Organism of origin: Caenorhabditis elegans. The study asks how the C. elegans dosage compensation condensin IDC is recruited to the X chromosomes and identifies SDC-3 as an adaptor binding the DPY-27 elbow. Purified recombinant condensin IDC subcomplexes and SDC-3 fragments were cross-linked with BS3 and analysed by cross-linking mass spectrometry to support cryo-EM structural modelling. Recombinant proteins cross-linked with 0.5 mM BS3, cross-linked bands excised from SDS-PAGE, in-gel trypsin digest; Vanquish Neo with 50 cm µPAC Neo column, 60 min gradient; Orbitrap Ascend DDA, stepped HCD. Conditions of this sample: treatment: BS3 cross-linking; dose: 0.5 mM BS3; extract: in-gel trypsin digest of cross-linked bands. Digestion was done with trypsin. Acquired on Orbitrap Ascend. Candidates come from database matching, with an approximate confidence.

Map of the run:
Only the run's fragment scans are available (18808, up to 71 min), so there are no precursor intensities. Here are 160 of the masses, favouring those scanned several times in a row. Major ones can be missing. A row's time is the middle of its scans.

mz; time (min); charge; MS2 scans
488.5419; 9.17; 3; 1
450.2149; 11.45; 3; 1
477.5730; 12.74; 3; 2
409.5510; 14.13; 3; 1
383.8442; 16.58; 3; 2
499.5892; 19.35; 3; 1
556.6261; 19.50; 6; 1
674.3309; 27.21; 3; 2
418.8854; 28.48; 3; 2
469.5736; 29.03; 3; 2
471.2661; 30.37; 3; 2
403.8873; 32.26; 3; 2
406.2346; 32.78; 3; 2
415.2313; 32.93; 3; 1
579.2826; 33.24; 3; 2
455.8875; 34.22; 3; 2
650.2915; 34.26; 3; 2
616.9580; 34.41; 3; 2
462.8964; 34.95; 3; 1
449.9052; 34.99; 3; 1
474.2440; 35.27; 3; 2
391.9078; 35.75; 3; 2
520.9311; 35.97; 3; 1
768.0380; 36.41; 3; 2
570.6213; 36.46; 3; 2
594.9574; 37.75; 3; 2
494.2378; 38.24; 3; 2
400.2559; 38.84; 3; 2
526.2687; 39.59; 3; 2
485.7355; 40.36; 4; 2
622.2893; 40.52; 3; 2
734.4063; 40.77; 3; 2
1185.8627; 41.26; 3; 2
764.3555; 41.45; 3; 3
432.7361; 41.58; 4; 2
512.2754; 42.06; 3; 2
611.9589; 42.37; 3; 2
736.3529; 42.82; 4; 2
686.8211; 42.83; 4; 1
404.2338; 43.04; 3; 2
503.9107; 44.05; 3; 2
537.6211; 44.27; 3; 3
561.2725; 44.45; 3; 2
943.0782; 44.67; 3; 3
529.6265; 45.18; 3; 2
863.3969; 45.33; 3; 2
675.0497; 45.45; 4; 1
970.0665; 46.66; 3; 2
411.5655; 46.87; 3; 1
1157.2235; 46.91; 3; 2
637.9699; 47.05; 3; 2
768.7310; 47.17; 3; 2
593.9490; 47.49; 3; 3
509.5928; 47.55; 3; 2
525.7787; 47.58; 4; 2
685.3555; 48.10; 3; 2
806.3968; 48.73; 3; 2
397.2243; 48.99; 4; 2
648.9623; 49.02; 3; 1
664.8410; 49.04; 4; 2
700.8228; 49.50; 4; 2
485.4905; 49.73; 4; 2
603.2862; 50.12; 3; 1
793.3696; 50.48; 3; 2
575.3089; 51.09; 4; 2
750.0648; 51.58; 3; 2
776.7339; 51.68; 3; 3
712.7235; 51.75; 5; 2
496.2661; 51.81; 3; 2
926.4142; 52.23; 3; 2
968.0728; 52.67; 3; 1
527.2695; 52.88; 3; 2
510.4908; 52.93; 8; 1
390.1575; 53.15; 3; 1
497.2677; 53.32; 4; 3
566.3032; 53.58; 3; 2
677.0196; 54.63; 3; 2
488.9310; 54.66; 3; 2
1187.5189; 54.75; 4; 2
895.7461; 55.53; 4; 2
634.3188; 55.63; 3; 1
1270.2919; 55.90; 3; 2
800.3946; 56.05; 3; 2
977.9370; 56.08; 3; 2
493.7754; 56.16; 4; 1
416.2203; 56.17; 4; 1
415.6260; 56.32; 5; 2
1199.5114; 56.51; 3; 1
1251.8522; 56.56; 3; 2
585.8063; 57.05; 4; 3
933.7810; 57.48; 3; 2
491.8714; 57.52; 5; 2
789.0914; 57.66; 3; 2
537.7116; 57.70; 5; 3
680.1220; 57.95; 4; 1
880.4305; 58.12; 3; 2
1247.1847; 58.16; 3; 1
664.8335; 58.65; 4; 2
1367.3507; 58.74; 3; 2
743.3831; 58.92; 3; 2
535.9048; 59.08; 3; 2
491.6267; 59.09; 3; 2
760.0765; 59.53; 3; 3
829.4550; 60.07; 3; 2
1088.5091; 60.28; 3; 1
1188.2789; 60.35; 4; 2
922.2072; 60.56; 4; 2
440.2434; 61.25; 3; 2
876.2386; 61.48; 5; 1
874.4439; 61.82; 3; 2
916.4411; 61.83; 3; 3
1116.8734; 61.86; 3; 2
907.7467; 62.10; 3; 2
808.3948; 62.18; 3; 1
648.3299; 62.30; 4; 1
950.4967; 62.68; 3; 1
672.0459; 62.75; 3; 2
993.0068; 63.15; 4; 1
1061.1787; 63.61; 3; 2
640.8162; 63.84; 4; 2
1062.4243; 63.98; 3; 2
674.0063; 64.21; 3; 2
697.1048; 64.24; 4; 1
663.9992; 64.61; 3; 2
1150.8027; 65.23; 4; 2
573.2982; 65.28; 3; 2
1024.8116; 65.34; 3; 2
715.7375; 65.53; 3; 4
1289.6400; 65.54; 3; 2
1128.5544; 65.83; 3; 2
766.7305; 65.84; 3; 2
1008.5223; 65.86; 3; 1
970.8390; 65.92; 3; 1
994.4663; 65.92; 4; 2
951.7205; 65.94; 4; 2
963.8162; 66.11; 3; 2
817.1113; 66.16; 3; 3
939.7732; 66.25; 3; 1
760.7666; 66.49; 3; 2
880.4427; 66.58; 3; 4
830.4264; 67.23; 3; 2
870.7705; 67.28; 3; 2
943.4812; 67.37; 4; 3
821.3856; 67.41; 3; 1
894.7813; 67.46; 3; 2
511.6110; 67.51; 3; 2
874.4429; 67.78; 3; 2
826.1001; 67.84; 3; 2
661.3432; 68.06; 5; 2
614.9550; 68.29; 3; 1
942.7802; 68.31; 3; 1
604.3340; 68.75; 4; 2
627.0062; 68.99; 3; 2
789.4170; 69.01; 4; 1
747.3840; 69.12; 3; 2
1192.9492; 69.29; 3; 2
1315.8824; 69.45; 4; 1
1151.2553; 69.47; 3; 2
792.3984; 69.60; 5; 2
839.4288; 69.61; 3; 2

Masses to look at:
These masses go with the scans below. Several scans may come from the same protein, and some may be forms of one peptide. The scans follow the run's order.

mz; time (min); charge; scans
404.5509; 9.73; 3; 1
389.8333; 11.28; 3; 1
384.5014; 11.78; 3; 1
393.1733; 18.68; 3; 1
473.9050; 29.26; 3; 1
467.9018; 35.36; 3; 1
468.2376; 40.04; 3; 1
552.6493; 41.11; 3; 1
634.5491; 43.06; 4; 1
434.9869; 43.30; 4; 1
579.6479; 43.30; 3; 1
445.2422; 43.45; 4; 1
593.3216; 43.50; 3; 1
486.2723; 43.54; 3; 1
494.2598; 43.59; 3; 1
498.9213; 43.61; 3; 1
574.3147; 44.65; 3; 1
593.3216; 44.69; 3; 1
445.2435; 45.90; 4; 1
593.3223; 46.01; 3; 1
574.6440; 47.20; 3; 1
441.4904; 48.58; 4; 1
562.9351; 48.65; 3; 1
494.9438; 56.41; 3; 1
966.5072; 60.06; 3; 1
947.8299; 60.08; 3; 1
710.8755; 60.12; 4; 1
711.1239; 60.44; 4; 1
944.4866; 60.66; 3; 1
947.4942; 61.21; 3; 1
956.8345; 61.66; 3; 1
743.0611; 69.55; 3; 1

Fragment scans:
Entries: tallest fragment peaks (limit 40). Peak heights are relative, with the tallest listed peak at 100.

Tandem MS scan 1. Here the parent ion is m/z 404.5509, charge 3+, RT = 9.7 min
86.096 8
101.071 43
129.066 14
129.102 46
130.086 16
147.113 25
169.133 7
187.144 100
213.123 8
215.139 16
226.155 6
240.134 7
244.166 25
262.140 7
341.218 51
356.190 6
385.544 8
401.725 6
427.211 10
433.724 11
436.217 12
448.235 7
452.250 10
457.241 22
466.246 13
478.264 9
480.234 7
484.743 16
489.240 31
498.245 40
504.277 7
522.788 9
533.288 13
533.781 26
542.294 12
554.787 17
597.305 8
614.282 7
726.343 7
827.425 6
Assignments:
147.113,y1
244.166,y2
341.218,y3
827.425,y7
478.264,y8^2
542.294,y9^2
385.544,y10^3
129.066,b2
436.217,b8^2
484.743,b9^2
129.102,y1-18
130.086,y1-17
226.155,y2-18
452.250,y4-18
533.288,y9-18^2
533.781,y9-17^2
427.211,b8-18^2
101.071,a2
Call: GAQKNDKEPPK
How sure: 99%
Alternatives: none close
Source protein: Mitotic chromosome and X-chromosome-associated protein mix-1 (mix-1, Q09591)

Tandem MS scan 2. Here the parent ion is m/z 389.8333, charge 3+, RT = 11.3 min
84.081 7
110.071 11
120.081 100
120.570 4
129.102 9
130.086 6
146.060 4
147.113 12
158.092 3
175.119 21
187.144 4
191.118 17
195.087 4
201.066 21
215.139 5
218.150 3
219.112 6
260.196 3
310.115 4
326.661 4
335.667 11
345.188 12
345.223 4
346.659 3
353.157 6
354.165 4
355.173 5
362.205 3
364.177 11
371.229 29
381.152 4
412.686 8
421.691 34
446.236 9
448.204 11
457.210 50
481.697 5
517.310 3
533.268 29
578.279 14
Assignments: -
Call: none found

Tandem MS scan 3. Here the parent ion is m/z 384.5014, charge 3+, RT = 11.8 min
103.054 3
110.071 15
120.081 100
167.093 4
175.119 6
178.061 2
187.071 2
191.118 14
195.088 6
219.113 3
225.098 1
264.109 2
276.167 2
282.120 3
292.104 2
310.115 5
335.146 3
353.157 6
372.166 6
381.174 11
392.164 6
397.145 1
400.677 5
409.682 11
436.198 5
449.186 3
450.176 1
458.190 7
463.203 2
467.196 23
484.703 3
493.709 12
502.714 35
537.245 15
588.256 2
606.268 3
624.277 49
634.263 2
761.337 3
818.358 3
Assignments:
175.119,y1
276.167,y2
436.198,y3
537.245,y4
624.277,y5
761.337,y6
381.174,y6^2
818.358,y7
409.682,y7^2
467.196,y8^2
502.714,y9^2
219.113,b2
606.268,y5-18
372.166,y6-18^2
400.677,y7-18^2
458.190,y8-18^2
493.709,y9-18^2
191.118,a2
167.093,GH-28 internal
187.071,AD internal
195.088,GH internal
225.098,HS internal
264.109,GHS-18 internal
282.120,GHS internal
310.115,DGH internal
397.145,DGHS internal
110.071,immonium H
120.081,immonium F
Call: FADGHSTC(cam)TR
How sure: 99%
Alternatives: none close
Source protein: Mitotic chromosome and X-chromosome-associated protein mix-1 (mix-1, Q09591)

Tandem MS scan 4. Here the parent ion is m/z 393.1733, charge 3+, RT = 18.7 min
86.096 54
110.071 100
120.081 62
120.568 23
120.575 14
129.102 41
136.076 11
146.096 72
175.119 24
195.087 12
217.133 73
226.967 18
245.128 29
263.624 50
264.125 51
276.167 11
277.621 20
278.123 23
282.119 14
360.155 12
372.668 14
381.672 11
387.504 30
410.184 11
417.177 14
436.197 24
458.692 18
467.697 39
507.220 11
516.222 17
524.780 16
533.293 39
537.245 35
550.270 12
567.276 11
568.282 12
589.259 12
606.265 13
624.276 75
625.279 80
Against scan 3, this peptide measures about 26.02 Da heavier. Shared peaks include that scan's y1, y2, y3, y4 and y5. Shifted by that mass: scan 3's b2 to 245.128.
Assignments:
175.119,y1
276.167,y2
436.197,y3
537.245,y4
624.276,y5
245.128,b2
360.155,b3
417.177,b4
277.621,b5^2
606.265,y5-18
146.096,a1
217.133,a2
589.259,prec^2
195.087,GH internal
282.119,GHS internal
110.071,immonium H
120.081,immonium F
Call: (+26)-FADGHSTC(cam)TR
How sure: 85%
Alternatives: none close
Source protein: Mitotic chromosome and X-chromosome-associated protein mix-1 (mix-1, Q09591)

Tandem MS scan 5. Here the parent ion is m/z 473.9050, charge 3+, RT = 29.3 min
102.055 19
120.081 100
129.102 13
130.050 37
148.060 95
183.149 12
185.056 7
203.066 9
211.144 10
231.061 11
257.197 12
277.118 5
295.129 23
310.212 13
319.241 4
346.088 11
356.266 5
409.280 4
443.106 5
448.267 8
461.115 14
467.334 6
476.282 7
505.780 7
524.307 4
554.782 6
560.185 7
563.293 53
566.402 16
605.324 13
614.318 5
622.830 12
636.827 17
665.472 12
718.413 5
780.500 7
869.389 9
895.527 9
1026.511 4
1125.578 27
Assignments:
148.060,y1
295.129,y2
257.197,b2
129.102,b2^2
467.334,b4
566.402,b5
665.472,b6
780.500,b7
895.527,b8
448.267,b8^2
505.780,b9^2
1125.578,b10
563.293,b10^2
636.827,b11^2
130.050,y1-18
277.118,y2-18
554.782,b10-17^2
183.149,PI-28 internal
203.066,DD-28 internal
211.144,PI internal
231.061,DD internal
310.212,PIV internal
346.088,DDD internal
409.280,PIVV internal
461.115,DDDD internal
524.307,PIVVD internal
102.055,immonium E
120.081,immonium F
Call: KKPIVVDDDDFE
How sure: 99%
Alternatives: none close
Source protein: Mitotic chromosome and X-chromosome-associated protein mix-1 (mix-1, Q09591)

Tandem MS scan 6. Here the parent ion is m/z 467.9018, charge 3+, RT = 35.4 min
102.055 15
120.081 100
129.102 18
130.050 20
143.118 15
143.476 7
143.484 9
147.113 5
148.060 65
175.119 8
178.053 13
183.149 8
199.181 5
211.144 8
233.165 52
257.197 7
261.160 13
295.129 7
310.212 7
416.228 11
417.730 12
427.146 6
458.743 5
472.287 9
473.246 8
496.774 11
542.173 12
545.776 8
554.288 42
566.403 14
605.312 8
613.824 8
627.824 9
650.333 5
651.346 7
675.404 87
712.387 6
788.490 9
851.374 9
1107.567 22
Assignments:
148.060,y1
295.129,y2
257.197,b2
129.102,b2^2
566.403,b5
496.774,b9^2
1107.567,b10
554.288,b10^2
627.824,b11^2
130.050,y1-18
545.776,b10-17^2
183.149,PI-28 internal
211.144,PI internal
310.212,PIV internal
427.146,VD(-h2o)DD internal
102.055,immonium E
120.081,immonium F
Call: KKPIVVD(-h2o)DDDFE
How sure: 10%
Alternatives: KKPIVVDD(-h2o)DDFE (10%); KKPIVVDDD(-h2o)DFE (10%)
Source protein: Mitotic chromosome and X-chromosome-associated protein mix-1 (mix-1, Q09591), if the peptide is right

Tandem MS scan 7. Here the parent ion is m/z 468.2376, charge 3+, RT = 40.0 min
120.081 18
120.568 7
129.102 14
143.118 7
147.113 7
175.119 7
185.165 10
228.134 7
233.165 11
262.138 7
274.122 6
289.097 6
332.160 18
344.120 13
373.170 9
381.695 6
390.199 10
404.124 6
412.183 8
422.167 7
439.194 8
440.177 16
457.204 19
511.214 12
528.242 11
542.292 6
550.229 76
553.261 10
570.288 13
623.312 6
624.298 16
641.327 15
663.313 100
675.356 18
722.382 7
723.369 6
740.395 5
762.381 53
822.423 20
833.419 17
Assignments:
147.113,y1
262.138,y2
390.199,y3
550.229,y4
663.313,y5
332.160,y5^2
762.381,y6
381.695,y6^2
833.419,y7
228.134,b2
457.204,b5
570.288,b6
641.327,b7
740.395,b8
129.102,y1-18
373.170,y3-17
439.194,b5-18
440.177,b5-17
553.261,b6-17
623.312,b7-18
624.298,b7-17
722.382,b8-18
723.369,b8-17
542.292,a6
274.122,LC(cam) internal
289.097,C(cam)Q internal
344.120,NGGD internal
404.124,C(cam)QD internal
Call: LNGGDIAVLC(cam)QDK
How sure: 99%
Alternatives: none close
Source protein: Mitotic chromosome and X-chromosome-associated protein mix-1 (mix-1, Q09591)

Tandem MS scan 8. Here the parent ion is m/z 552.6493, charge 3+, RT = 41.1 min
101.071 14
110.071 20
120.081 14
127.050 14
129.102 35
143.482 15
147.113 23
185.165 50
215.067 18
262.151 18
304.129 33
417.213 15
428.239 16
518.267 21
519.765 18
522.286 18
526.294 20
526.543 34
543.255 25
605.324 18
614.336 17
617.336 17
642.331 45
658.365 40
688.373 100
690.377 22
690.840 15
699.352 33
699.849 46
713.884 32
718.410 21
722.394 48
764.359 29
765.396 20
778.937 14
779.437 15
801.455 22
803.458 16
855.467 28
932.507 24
Assignments:
147.113,y1
690.377,y7
803.458,y8
932.507,y9
658.365,y13^2
722.394,y14^2
778.937,y15^2
129.102,y1-18
614.336,y12-17^2
713.884,y14-17^2
185.165,a2
101.071,immonium Q
779.437,y15^2 M+1
Call: VLQAQALELTDAGKAK
How sure: 90%
Alternatives: none close
Source protein: Mitotic chromosome and X-chromosome-associated protein mix-1 (mix-1, Q09591)

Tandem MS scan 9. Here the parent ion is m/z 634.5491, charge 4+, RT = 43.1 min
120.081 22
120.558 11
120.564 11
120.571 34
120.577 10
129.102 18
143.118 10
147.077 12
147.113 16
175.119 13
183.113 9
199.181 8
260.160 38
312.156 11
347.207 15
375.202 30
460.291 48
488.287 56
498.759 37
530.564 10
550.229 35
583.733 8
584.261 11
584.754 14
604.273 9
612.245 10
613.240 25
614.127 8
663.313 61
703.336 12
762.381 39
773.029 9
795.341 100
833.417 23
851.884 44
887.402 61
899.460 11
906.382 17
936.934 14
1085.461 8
Compared with scan 7, this peptide measures about 1132.48 Da heavier. Shared peaks include that scan's y1, y4, y5, y6 and y7.
Assignments:
147.113,y1
550.229,y4
663.313,y5
762.381,y6
833.417,y7
773.029,y21^3
795.341,b15^2
530.564,b15^3
851.884,b16^2
887.402,b17^2
936.934,b18^2
129.102,y1-18
120.081,immonium F
Call: FADGHSTC(cam)TRLNGGDIAVLC(cam)QDK
How sure: 90%
Alternatives: none close
Source protein: Mitotic chromosome and X-chromosome-associated protein mix-1 (mix-1, Q09591)

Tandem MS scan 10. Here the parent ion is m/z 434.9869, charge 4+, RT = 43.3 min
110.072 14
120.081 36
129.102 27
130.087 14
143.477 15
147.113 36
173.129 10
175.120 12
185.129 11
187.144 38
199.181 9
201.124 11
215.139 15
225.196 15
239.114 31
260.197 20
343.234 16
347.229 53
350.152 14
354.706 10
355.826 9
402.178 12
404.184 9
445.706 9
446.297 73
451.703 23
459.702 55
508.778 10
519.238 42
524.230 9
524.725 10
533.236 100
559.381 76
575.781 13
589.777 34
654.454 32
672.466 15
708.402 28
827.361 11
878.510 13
Assignments:
147.113,y1
260.197,y2
347.229,y3
446.297,y4
559.381,y5
672.466,y6
239.114,b2
459.702,b7^2
533.236,b8^2
355.826,b8^3
589.777,b9^2
129.102,y1-18
130.087,y1-17
215.139,y4-17^2
654.454,y6-18
524.230,b8-18^2
524.725,b8-17^2
173.129,SL-28 internal
201.124,SL internal
110.072,immonium H
120.081,immonium F
Call: THFH(ox)HNQFIIVSLK
How sure: 35%
Alternatives: THFHH(ox)NQFIIVSLK (35%)
Source protein: Mitotic chromosome and X-chromosome-associated protein mix-1 (mix-1, Q09591), if the peptide is right

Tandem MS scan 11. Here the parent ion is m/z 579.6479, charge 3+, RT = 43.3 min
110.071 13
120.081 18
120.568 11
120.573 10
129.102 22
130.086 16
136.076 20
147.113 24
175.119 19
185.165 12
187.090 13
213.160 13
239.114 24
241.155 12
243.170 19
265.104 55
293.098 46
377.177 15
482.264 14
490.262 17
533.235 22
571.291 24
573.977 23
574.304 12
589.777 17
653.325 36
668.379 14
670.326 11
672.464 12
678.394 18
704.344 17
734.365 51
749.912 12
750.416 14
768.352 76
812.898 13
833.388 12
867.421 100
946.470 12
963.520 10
Assignments:
147.113,y1
672.464,y6
749.912,y12^2
239.114,b2
533.235,b8^2
589.777,b9^2
129.102,y1-18
130.086,y1-17
243.170,y2-17
110.071,immonium H
120.081,immonium F
750.416,y12^2 M+1
Call: THFHH(ox)NQFIIVSLK
How sure: 20%
Alternatives: THFH(ox)HNQFIIVSLK (20%)
Source protein: Mitotic chromosome and X-chromosome-associated protein mix-1 (mix-1, Q09591), if the peptide is right

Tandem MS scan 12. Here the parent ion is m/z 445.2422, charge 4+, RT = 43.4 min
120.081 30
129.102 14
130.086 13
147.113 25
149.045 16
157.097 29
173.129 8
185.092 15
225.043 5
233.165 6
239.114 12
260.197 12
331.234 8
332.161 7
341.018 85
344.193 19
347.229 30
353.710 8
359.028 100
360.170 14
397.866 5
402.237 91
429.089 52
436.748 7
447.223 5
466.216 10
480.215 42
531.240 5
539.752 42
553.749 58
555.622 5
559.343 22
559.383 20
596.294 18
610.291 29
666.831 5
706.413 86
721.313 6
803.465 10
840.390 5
Assignments:
147.113,y1
260.197,y2
347.229,y3
559.383,y5
239.114,b2
480.215,b7^2
553.749,b8^2
610.291,b9^2
666.831,b10^2
129.102,y1-18
130.086,y1-17
120.081,immonium F
Call: THFHH(cam)NQFIIVSLK
How sure: 35%
Alternatives: THFH(cam)HNQFIIVSLK (35%)
Source protein: Mitotic chromosome and X-chromosome-associated protein mix-1 (mix-1, Q09591), if the peptide is right

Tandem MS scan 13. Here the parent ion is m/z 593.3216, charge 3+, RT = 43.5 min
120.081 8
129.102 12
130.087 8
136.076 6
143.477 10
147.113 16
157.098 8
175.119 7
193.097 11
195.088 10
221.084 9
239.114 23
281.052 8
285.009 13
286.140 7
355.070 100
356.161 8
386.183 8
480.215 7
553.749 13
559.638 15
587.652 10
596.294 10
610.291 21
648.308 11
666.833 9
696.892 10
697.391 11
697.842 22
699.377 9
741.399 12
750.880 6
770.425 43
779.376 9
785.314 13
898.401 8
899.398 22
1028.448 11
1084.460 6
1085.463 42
Assignments:
147.113,y1
696.892,y11^2
770.425,y12^2
559.638,y13^3
239.114,b2
386.183,b3
480.215,b7^2
553.749,b8^2
610.291,b9^2
666.833,b10^2
129.102,y1-18
130.087,y1-17
750.880,b12-18^2
587.652,prec-17^3
120.081,immonium F
697.391,y11^2 M+1
Call: THFHH(cam)NQFIIVSLK
How sure: 35%
Alternatives: THFH(cam)HNQFIIVSLK (35%)
Source protein: Mitotic chromosome and X-chromosome-associated protein mix-1 (mix-1, Q09591), if the peptide is right

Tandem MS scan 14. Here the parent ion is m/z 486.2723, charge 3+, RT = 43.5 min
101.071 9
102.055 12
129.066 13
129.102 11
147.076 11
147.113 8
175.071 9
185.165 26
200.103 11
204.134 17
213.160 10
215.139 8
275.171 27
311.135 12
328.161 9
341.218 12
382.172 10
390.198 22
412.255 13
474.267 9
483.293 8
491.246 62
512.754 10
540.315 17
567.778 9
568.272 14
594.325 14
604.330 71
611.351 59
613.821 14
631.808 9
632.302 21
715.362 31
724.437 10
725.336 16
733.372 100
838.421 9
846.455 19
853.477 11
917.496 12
Against scan 8, the neutral mass is about 199.13 Da lighter. The peaks in common include that scan's y1. Shifted by that mass: scan 8's y7 to 491.246 (y5 here), y8 to 604.330 (y6 here), y9 to 733.372 (y7 here).
Assignments:
147.113,y1
204.134,y2
275.171,y3
390.198,y4
491.246,y5
604.330,y6
733.372,y7
846.455,y8
917.496,y9
213.160,b2
341.218,b3
412.255,b4
540.315,b5
611.351,b6
724.437,b7
853.477,b8
129.102,y1-18
715.362,y7-18
613.821,y12-18^2
594.325,b6-17
185.165,a2
129.066,AG internal
200.103,QA internal
215.139,LT internal
328.161,QAQ internal
101.071,immonium Q
102.055,immonium E
Call: VLQAQALELTDAGK
How sure: 99%
Alternatives: none close
Source protein: Mitotic chromosome and X-chromosome-associated protein mix-1 (mix-1, Q09591)

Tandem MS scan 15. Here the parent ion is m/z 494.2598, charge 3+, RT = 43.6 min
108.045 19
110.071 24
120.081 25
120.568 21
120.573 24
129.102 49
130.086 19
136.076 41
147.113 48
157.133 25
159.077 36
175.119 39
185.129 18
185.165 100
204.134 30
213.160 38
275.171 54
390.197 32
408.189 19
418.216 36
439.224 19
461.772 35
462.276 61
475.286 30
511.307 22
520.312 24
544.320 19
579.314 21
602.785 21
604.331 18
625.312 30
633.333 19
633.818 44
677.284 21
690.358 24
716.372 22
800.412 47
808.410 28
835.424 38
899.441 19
Assignments:
147.113,y1
204.134,y2
275.171,y3
390.197,y4
604.331,y6
213.160,b2
129.102,y1-18
130.086,y1-17
185.165,a2
Call: VLQAQALELTDAGK, carrying an aluminium ion in place of three protons (+23.958 Da) at an undetermined site
How sure: 40%
Alternatives: none close
Source protein: Mitotic chromosome and X-chromosome-associated protein mix-1 (mix-1, Q09591), if the peptide is right

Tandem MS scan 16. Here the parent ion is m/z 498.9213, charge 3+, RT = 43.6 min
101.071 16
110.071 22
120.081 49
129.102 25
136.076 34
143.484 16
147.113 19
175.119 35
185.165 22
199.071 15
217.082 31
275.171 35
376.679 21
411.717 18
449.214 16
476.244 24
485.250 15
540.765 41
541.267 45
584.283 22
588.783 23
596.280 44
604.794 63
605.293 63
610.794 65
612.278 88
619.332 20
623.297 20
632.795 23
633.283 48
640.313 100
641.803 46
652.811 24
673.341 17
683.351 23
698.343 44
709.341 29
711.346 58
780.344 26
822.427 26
Assignments:
147.113,y1
275.171,y3
641.803,y12^2
698.343,y13^2
129.102,y1-18
632.795,y12-18^2
633.283,y12-17^2
185.165,a2
101.071,immonium Q
Call: VLQAQALELTDAGK plus a calcium ion in place of two protons (+37.947 Da), site not determined
How sure: 30%
Alternatives: none close
Source protein: Mitotic chromosome and X-chromosome-associated protein mix-1 (mix-1, Q09591), if the peptide is right

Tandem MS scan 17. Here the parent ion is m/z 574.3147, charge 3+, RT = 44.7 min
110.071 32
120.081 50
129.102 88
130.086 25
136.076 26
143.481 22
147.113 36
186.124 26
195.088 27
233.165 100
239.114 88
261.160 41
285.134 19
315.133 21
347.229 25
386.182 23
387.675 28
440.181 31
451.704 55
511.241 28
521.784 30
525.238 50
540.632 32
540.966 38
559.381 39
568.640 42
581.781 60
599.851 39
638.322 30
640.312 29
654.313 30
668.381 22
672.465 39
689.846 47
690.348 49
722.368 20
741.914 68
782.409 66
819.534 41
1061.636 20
Assignments:
147.113,y1
347.229,y3
559.381,y5
672.465,y6
819.534,y7
1061.636,y9
599.851,y10^2
668.381,y11^2
741.914,y12^2
540.632,y13^3
239.114,b2
386.182,b3
387.675,b6^2
451.704,b7^2
525.238,b8^2
581.781,b9^2
638.322,b10^2
129.102,y1-18
130.086,y1-17
722.368,b12-18^2
568.640,prec-17^3
233.165,FI-28 internal
261.160,FI internal
285.134,HF internal
110.071,immonium H
120.081,immonium F
540.966,y13^3 M+1
Call: THFHHNQFIIVSLK
How sure: 99%
Alternatives: none close
Source protein: Mitotic chromosome and X-chromosome-associated protein mix-1 (mix-1, Q09591)

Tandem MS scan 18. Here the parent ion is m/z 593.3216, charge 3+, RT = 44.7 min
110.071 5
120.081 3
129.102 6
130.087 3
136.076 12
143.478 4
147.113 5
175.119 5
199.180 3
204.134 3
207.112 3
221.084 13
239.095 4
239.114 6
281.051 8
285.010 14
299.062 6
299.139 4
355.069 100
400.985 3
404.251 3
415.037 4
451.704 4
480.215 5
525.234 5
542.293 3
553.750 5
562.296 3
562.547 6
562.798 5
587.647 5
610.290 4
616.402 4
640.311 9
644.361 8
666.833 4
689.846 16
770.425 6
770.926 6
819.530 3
Assignments:
147.113,y1
819.530,y7
770.425,y12^2
239.114,b2
480.215,b7^2
553.750,b8^2
610.290,b9^2
666.833,b10^2
129.102,y1-18
130.087,y1-17
587.647,prec-17^3
110.071,immonium H
120.081,immonium F
770.926,y12^2 M+1
Call: THFHH(cam)NQFIIVSLK
How sure: 20%
Alternatives: THFH(cam)HNQFIIVSLK (20%)
Source protein: Mitotic chromosome and X-chromosome-associated protein mix-1 (mix-1, Q09591), if the peptide is right

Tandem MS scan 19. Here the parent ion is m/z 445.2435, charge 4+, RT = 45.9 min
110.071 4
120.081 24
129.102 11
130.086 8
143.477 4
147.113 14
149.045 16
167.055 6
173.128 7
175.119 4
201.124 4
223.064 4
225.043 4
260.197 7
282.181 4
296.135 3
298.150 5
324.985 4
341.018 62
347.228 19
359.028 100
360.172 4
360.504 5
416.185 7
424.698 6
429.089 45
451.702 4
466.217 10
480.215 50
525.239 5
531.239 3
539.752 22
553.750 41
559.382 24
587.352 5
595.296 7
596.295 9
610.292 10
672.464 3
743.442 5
Assignments:
147.113,y1
260.197,y2
347.228,y3
559.382,y5
672.464,y6
296.135,b2
416.185,b6^2
480.215,b7^2
553.750,b8^2
610.292,b9^2
129.102,y1-18
130.086,y1-17
110.071,immonium H
120.081,immonium F
Call: TH(cam)FHHNQFIIVSLK
How sure: 35%
Alternatives: (cam)-THFHHNQFIIVSLK (35%)
Source protein: Mitotic chromosome and X-chromosome-associated protein mix-1 (mix-1, Q09591), if the peptide is right

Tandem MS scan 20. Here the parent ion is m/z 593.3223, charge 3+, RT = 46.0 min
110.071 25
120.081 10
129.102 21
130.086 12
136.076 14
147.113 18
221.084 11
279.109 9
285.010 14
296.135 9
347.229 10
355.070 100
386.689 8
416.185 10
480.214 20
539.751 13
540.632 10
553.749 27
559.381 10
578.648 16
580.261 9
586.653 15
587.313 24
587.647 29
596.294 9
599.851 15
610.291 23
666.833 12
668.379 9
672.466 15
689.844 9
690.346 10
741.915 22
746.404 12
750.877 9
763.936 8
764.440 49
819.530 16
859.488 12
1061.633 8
Compared with scan 17, this peptide measures about 57.02 Da heavier. Recurring here: that scan's y3, y5, y6, y7, y9, y10^2, y11^2 and y12^2. Shifted by that mass, divided by the ion's charge: scan 17's b2 to 296.135, b6^2 to 416.185, b7^2 to 480.214, b8^2 to 553.749, b9^2 to 610.291.
Assignments:
147.113,y1
347.229,y3
559.381,y5
672.466,y6
819.530,y7
1061.633,y9
599.851,y10^2
668.379,y11^2
741.915,y12^2
296.135,b2
580.261,b4
416.185,b6^2
480.214,b7^2
553.749,b8^2
610.291,b9^2
666.833,b10^2
129.102,y1-18
130.086,y1-17
750.877,b12-18^2
587.313,prec-18^3
587.647,prec-17^3
110.071,immonium H
120.081,immonium F
Call: TH(cam)FHHNQFIIVSLK
How sure: 60%
Alternatives: (cam)-THFHHNQFIIVSLK (10%)
Source protein: Mitotic chromosome and X-chromosome-associated protein mix-1 (mix-1, Q09591), if the peptide is right

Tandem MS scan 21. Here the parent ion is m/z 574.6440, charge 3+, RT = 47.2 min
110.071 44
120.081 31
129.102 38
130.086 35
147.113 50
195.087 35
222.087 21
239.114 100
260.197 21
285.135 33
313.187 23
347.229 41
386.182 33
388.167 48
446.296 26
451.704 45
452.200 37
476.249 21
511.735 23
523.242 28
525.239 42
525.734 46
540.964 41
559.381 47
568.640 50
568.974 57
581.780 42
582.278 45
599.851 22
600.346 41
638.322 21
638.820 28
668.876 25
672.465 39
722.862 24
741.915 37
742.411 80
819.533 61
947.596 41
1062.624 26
Compared with scan 17, the neutral mass is about 0.99 Da heavier. Shared peaks include that scan's b2, b3, y1, y3, y5, y6 and y7. Moved by the same mass, divided by the ion's charge: that scan's b6^2 to 388.167, b7^2 to 452.200, b8^2 to 525.734, b9^2 to 582.278, b10^2 to 638.820.
Assignments:
147.113,y1
260.197,y2
347.229,y3
446.296,y4
559.381,y5
672.465,y6
819.533,y7
947.596,y8
1062.624,y9
600.346,y10^2
668.876,y11^2
742.411,y12^2
540.964,y13^3
239.114,b2
386.182,b3
523.242,b4
388.167,b6^2
452.200,b7^2
525.734,b8^2
582.278,b9^2
638.820,b10^2
129.102,y1-18
130.086,y1-17
722.862,b12-18^2
568.640,prec-18^3
568.974,prec-17^3
285.135,HF internal
110.071,immonium H
120.081,immonium F
Call: THFHHN(deam)QFIIVSLK
How sure: 95%
Alternatives: none close
Source protein: Mitotic chromosome and X-chromosome-associated protein mix-1 (mix-1, Q09591)

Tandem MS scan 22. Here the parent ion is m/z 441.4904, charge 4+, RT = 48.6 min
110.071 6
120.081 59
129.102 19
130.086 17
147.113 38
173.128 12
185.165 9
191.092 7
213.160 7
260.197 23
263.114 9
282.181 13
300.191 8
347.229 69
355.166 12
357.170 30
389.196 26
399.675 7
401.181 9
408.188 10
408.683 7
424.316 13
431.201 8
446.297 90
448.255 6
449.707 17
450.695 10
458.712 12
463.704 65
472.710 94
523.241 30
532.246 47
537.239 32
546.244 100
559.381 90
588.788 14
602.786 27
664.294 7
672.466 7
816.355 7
Against scan 17, the neutral mass is about 42.01 Da heavier. The peaks in common include scan 17's y1, y3, y5 and y6. Shifted by that mass, divided by the ion's charge: scan 17's b6^2 to 408.683, b7^2 to 472.710, b8^2 to 546.244, b9^2 to 602.786.
Assignments:
147.113,y1
260.197,y2
347.229,y3
446.297,y4
559.381,y5
672.466,y6
816.355,b6
408.683,b6^2
472.710,b7^2
546.244,b8^2
602.786,b9^2
129.102,y1-18
130.086,y1-17
263.114,b2-18
399.675,b6-18^2
463.704,b7-18^2
537.239,b8-18^2
185.165,IV-28 internal
213.160,IV internal
282.181,IVS-18 internal
300.191,IVS internal
110.071,immonium H
120.081,immonium F
Call: (ac)-THFHHNQFIIVSLK
How sure: 80%
Alternatives: none close
Source protein: Mitotic chromosome and X-chromosome-associated protein mix-1 (mix-1, Q09591), if the peptide is right

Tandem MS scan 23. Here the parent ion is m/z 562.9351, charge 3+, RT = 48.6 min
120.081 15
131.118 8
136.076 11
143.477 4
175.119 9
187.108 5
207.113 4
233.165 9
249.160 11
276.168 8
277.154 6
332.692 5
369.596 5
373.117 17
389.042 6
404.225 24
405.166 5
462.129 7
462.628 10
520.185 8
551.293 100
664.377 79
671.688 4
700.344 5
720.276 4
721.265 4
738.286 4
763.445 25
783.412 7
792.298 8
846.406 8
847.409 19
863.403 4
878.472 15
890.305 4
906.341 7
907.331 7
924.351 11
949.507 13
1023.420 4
Assignments:
175.119,y1
276.168,y2
404.225,y3
551.293,y4
664.377,y5
332.692,y5^2
763.445,y6
878.472,y7
949.507,y8
738.286,b6
924.351,b8
1023.420,b9
373.117,b3-17
520.185,b4-17
720.276,b6-18
721.265,b6-17
792.298,b7-17
906.341,b8-18
907.331,b8-17
120.081,immonium F
Call: (cam)-QGM(ox)FSNADVLFQTR
How sure: 45%
Alternatives: none close
Source protein: Mitotic chromosome and X-chromosome-associated protein mix-1 (mix-1, Q09591), if the peptide is right

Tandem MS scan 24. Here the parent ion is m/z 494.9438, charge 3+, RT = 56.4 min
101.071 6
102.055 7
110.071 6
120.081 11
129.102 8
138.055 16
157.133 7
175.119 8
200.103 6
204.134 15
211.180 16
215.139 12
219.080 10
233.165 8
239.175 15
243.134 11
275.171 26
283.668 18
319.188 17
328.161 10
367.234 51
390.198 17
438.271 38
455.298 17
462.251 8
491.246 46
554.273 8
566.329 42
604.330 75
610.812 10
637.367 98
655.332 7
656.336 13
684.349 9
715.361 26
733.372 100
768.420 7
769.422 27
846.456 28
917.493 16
Relative to scan 14, this peptide measures about 26.01 Da heavier. Shared peaks include scan 14's y2, y3, y4, y5, y6, y7, y8 and y9. Moved by the same mass: scan 14's b2 to 239.175, b3 to 367.234, b4 to 438.271, b5 to 566.329, b6 to 637.367.
Assignments:
204.134,y2
275.171,y3
390.198,y4
491.246,y5
604.330,y6
733.372,y7
846.456,y8
917.493,y9
239.175,b2
367.234,b3
438.271,b4
566.329,b5
637.367,b6
129.102,y1-18
715.361,y7-18
211.180,a2
200.103,QA internal
215.139,LT internal
243.134,LE internal
328.161,QAQ internal
101.071,immonium Q
102.055,immonium E
Call: (+26)-VLQAQALELTDAGK
How sure: 90%
Alternatives: none close
Source protein: Mitotic chromosome and X-chromosome-associated protein mix-1 (mix-1, Q09591)

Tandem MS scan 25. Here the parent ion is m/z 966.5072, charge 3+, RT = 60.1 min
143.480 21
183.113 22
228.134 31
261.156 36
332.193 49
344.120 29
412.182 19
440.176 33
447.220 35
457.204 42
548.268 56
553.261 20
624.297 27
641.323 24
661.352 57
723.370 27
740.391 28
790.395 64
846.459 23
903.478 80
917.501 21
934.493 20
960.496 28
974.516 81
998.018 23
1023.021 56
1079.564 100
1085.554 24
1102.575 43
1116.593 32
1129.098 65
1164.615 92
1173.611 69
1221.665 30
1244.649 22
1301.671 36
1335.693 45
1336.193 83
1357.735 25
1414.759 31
Assignments: -
Call: no peptide assigned

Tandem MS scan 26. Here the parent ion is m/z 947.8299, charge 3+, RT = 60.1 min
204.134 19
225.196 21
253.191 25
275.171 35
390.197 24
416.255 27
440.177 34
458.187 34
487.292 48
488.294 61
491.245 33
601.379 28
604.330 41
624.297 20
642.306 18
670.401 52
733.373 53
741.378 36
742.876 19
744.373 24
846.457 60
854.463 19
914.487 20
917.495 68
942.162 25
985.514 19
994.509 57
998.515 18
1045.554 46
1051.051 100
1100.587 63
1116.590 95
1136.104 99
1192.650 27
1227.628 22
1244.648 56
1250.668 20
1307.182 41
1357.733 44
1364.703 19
Relative to scan 14, the neutral mass is about 1384.67 Da heavier. Recurring here: scan 14's y2, y3, y4, y5, y6, y7, y8 and y9.
Assignments:
204.134,y2
275.171,y3
390.197,y4
491.245,y5
604.330,y6
733.373,y7
846.457,y8
917.495,y9
1045.554,y10
1116.590,y11
1244.648,y12
1357.733,y13
914.487,y17^2
994.509,y18^2
1051.051,y19^2
1100.587,y20^2
1136.104,y21^2
1192.650,y22^2
1307.182,y25^2
1364.703,y26^2
458.187,b5
642.306,b7
741.378,b8
854.463,b9
742.876,b14^2
998.515,b19^2
1227.628,y12-17
985.514,y18-18^2
440.177,b5-18
624.297,b7-18
Call: LN(deam)GGDIAVLC(cam)QDKVLQAQALELTDAGK
How sure: 98%
Alternatives: none close
Source protein: Mitotic chromosome and X-chromosome-associated protein mix-1 (mix-1, Q09591)

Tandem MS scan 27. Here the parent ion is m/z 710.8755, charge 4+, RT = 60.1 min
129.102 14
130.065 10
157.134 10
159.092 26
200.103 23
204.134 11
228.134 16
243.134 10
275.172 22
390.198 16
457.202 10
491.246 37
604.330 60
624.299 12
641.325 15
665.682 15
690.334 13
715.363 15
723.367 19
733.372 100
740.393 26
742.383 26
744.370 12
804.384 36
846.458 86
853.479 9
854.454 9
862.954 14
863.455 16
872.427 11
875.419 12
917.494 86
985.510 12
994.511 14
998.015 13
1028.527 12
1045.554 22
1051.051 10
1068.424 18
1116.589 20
Relative to scan 26, this peptide measures about 0.99 Da lighter. Shared peaks include scan 26's y6, y7, y8, y9, y10, y11, y18^2 and y19^2. Shifted by that mass, divided by the ion's charge: that scan's b5 to 457.202, b7 to 641.325, b8 to 740.393, b9 to 853.479, b14^2 to 742.383.
Assignments:
204.134,y2
275.172,y3
390.198,y4
491.246,y5
604.330,y6
733.372,y7
846.458,y8
917.494,y9
1045.554,y10
1116.589,y11
994.511,y18^2
1051.051,y19^2
228.134,b2
457.202,b5
641.325,b7
740.393,b8
853.479,b9
742.383,b14^2
862.954,b16^2
998.015,b19^2
129.102,y1-18
715.363,y7-18
1028.527,y10-17
985.510,y18-18^2
624.299,b7-17
723.367,b8-17
200.103,QA internal
243.134,LE internal
863.455,b16^2 M+1
Call: LNGGDIAVLC(cam)QDKVLQAQALELTDAGK
How sure: 99%
Alternatives: none close
Source protein: Mitotic chromosome and X-chromosome-associated protein mix-1 (mix-1, Q09591)

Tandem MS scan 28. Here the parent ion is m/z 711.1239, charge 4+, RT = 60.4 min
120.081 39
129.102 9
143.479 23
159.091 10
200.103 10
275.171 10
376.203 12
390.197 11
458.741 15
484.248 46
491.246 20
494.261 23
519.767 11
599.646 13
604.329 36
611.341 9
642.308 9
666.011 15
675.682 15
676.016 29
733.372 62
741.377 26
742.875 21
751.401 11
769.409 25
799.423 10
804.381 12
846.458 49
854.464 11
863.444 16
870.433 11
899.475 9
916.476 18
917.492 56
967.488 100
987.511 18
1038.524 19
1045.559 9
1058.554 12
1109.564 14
Same neutral mass as scan 26, at another charge and at about the same time. Shared peaks include scan 26's y3, y4, y5, y6, y7, y8, y9 and y10.
Assignments:
275.171,y3
390.197,y4
491.246,y5
604.329,y6
733.372,y7
846.458,y8
917.492,y9
1045.559,y10
642.308,b7
741.377,b8
854.464,b9
742.875,b14^2
799.423,b15^2
863.444,b16^2
129.102,y1-18
899.475,y9-18
200.103,QA internal
Call: LN(deam)GGDIAVLC(cam)QDKVLQAQALELTDAGK
How sure: 95%
Alternatives: none close
Source protein: Mitotic chromosome and X-chromosome-associated protein mix-1 (mix-1, Q09591)

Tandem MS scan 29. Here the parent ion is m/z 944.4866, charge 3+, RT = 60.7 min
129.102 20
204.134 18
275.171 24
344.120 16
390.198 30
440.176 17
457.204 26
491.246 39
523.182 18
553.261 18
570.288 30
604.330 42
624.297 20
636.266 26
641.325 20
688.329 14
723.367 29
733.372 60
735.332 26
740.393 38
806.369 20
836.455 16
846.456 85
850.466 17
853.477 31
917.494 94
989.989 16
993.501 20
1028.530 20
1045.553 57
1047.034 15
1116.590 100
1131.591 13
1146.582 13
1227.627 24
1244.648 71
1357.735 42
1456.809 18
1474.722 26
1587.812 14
Compared with scan 27, the neutral mass is about 9.03 Da lighter. Recurring here: scan 27's y4, y5, y6, y7, y8, y9, y10 and y11. Shifted by that mass, divided by the ion's charge: scan 27's b19^2 to 993.501, y18^2 to 989.989.
Assignments:
204.134,y2
275.171,y3
390.198,y4
491.246,y5
604.330,y6
733.372,y7
846.456,y8
917.494,y9
1045.553,y10
1116.590,y11
1244.648,y12
1357.735,y13
1456.809,y14
850.466,y16^2
989.989,y18^2
1131.591,y21^2
457.204,b5
570.288,b6
641.325,b7
740.393,b8
853.477,b9
688.329,b13^2
1474.722,b14
1587.812,b15
993.501,b19^2
129.102,y1-18
1028.530,y10-17
1227.627,y12-17
440.176,b5-17
553.261,b6-17
624.297,b7-17
723.367,b8-17
836.455,b9-17
344.120,NGGD internal
523.182,C(triox)QDK internal
Call: LNGGDIAVLC(triox)QDKVLQAQALELTDAGK
How sure: 85%
Alternatives: none close
Source protein: Mitotic chromosome and X-chromosome-associated protein mix-1 (mix-1, Q09591)

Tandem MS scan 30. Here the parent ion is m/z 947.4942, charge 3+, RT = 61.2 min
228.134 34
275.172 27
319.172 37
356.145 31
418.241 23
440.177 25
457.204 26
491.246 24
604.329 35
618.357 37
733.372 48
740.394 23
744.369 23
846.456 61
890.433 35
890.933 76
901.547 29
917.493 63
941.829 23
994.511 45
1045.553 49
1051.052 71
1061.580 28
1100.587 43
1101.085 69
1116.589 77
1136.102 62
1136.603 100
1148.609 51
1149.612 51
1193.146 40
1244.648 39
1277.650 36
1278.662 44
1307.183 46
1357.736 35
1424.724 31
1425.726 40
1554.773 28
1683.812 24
The same neutral mass as scan 27, in a different charge state. Shared peaks include that scan's y6, y7, y8, y9, y10, y11, y18^2 and y19^2.
Assignments:
275.172,y3
491.246,y5
604.329,y6
733.372,y7
846.456,y8
917.493,y9
1045.553,y10
1116.589,y11
1244.648,y12
1357.736,y13
994.511,y18^2
1051.052,y19^2
1100.587,y20^2
1136.102,y21^2
1278.662,y24^2
1307.183,y25^2
228.134,b2
457.204,b5
740.394,b8
440.177,b5-17
941.829,prec-17^3
1101.085,y20^2 M+1
1136.603,y21^2 M+1
Call: LNGGDIAVLC(cam)QDKVLQAQALELTDAGK
How sure: 99%
Alternatives: none close
Source protein: Mitotic chromosome and X-chromosome-associated protein mix-1 (mix-1, Q09591)

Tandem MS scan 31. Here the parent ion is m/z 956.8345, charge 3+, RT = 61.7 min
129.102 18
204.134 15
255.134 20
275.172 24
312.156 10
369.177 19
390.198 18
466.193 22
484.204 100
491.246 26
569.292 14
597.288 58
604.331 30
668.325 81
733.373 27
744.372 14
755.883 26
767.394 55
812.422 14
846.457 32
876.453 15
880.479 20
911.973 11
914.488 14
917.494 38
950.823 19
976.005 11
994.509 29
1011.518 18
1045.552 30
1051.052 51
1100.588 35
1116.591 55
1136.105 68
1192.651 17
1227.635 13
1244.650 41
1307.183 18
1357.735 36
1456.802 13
Assignments:
204.134,y2
275.172,y3
390.198,y4
491.246,y5
604.331,y6
733.373,y7
846.457,y8
917.494,y9
1045.552,y10
1116.591,y11
1244.650,y12
1357.735,y13
1456.802,y14
914.488,y17^2
994.509,y18^2
1051.052,y19^2
1100.588,y20^2
1136.105,y21^2
1192.651,y22^2
1307.183,y25^2
129.102,y1-18
950.823,prec-18^3
Call: (fo)-LNGGDIAVLC(cam)QDKVLQAQALELTDAGK
How sure: 35%
Alternatives: none close
Source protein: Mitotic chromosome and X-chromosome-associated protein mix-1 (mix-1, Q09591), if the peptide is right

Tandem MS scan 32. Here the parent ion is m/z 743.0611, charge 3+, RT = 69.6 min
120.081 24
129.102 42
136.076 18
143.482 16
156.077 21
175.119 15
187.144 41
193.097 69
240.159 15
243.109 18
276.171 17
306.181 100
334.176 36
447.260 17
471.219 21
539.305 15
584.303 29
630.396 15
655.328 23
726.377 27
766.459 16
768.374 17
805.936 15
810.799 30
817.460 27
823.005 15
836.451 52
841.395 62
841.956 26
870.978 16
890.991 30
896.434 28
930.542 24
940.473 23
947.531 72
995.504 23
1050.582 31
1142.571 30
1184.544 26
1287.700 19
Assignments:
156.077,y1
243.109,y2
471.219,y4
584.303,y5
726.377,y7
940.473,y9
1184.544,y11
276.171,b2
817.460,b7
930.542,b8
1287.700,b11
120.081,immonium F
136.076,immonium Y
Call: FKPAPLYILDEVDAALDLSH
How sure: 99%
Alternatives: none close
Source protein: Mitotic chromosome and X-chromosome-associated protein mix-1 (mix-1, Q09591)

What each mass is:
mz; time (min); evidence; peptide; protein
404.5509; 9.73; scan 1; GAQKNDKEPPK; mix-1
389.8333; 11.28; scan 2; unassigned; -
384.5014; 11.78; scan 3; FADGHSTC(cam)TR; mix-1
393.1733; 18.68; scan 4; (+26)-FADGHSTC(cam)TR; mix-1
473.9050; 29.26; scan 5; KKPIVVDDDDFE; mix-1
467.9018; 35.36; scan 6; KKPIVVD(-h2o)DDDFE (only a guess); mix-1, if the peptide is right
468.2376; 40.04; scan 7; LNGGDIAVLC(cam)QDK; mix-1
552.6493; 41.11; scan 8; VLQAQALELTDAGKAK; mix-1
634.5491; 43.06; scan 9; FADGHSTC(cam)TRLNGGDIAVLC(cam)QDK; mix-1
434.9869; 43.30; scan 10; THFH(ox)HNQFIIVSLK (only a guess); mix-1, if the peptide is right
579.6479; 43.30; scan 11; THFHH(ox)NQFIIVSLK (only a guess); mix-1, if the peptide is right
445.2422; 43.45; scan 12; THFHH(cam)NQFIIVSLK (only a guess); mix-1, if the peptide is right
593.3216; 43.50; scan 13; THFHH(cam)NQFIIVSLK (only a guess); mix-1, if the peptide is right
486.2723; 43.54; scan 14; VLQAQALELTDAGK; mix-1
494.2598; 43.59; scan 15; VLQAQALELTDAGK + an aluminium ion in place of three protons (+23.958 Da) (site open) (only a guess); mix-1, if the peptide is right
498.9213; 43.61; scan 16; VLQAQALELTDAGK with a calcium ion in place of two protons (+37.947 Da) (unlocalised) (only a guess); mix-1, if the peptide is right
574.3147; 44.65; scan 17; THFHHNQFIIVSLK; mix-1
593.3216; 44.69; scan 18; THFHH(cam)NQFIIVSLK (only a guess); mix-1, if the peptide is right
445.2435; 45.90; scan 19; TH(cam)FHHNQFIIVSLK (only a guess); mix-1, if the peptide is right
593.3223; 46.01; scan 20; TH(cam)FHHNQFIIVSLK (uncertain); mix-1, if the peptide is right
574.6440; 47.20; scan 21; THFHHN(deam)QFIIVSLK; mix-1
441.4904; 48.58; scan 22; (ac)-THFHHNQFIIVSLK (uncertain); mix-1, if the peptide is right
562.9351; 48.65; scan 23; (cam)-QGM(ox)FSNADVLFQTR (only a guess); mix-1, if the peptide is right
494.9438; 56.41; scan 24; (+26)-VLQAQALELTDAGK; mix-1
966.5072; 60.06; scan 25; unassigned; -
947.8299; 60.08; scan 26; LN(deam)GGDIAVLC(cam)QDKVLQAQALELTDAGK; mix-1
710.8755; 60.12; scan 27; LNGGDIAVLC(cam)QDKVLQAQALELTDAGK; mix-1
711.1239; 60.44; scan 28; LN(deam)GGDIAVLC(cam)QDKVLQAQALELTDAGK; mix-1
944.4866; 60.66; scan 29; LNGGDIAVLC(triox)QDKVLQAQALELTDAGK; mix-1
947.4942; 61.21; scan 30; LNGGDIAVLC(cam)QDKVLQAQALELTDAGK; mix-1
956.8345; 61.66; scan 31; (fo)-LNGGDIAVLC(cam)QDKVLQAQALELTDAGK (only a guess); mix-1, if the peptide is right
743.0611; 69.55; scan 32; FKPAPLYILDEVDAALDLSH; mix-1

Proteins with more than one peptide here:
- Scans 1, 3, 4, 5, 7, 8, 9, 14, 17, 21, 24, 26, 27, 28, 29, 30 and 32: 10 peptides of Mitotic chromosome and X-chromosome-associated protein mix-1 (mix-1, Q09591). These scans cover residues 1119-1138, 1148-1161, 1176-1214 and 1222-1244 of its 1244 residues. Scans 6, 10, 11, 12, 13, 15, 16, 18, 19, 20, 22, 23 and 31 may belong here too.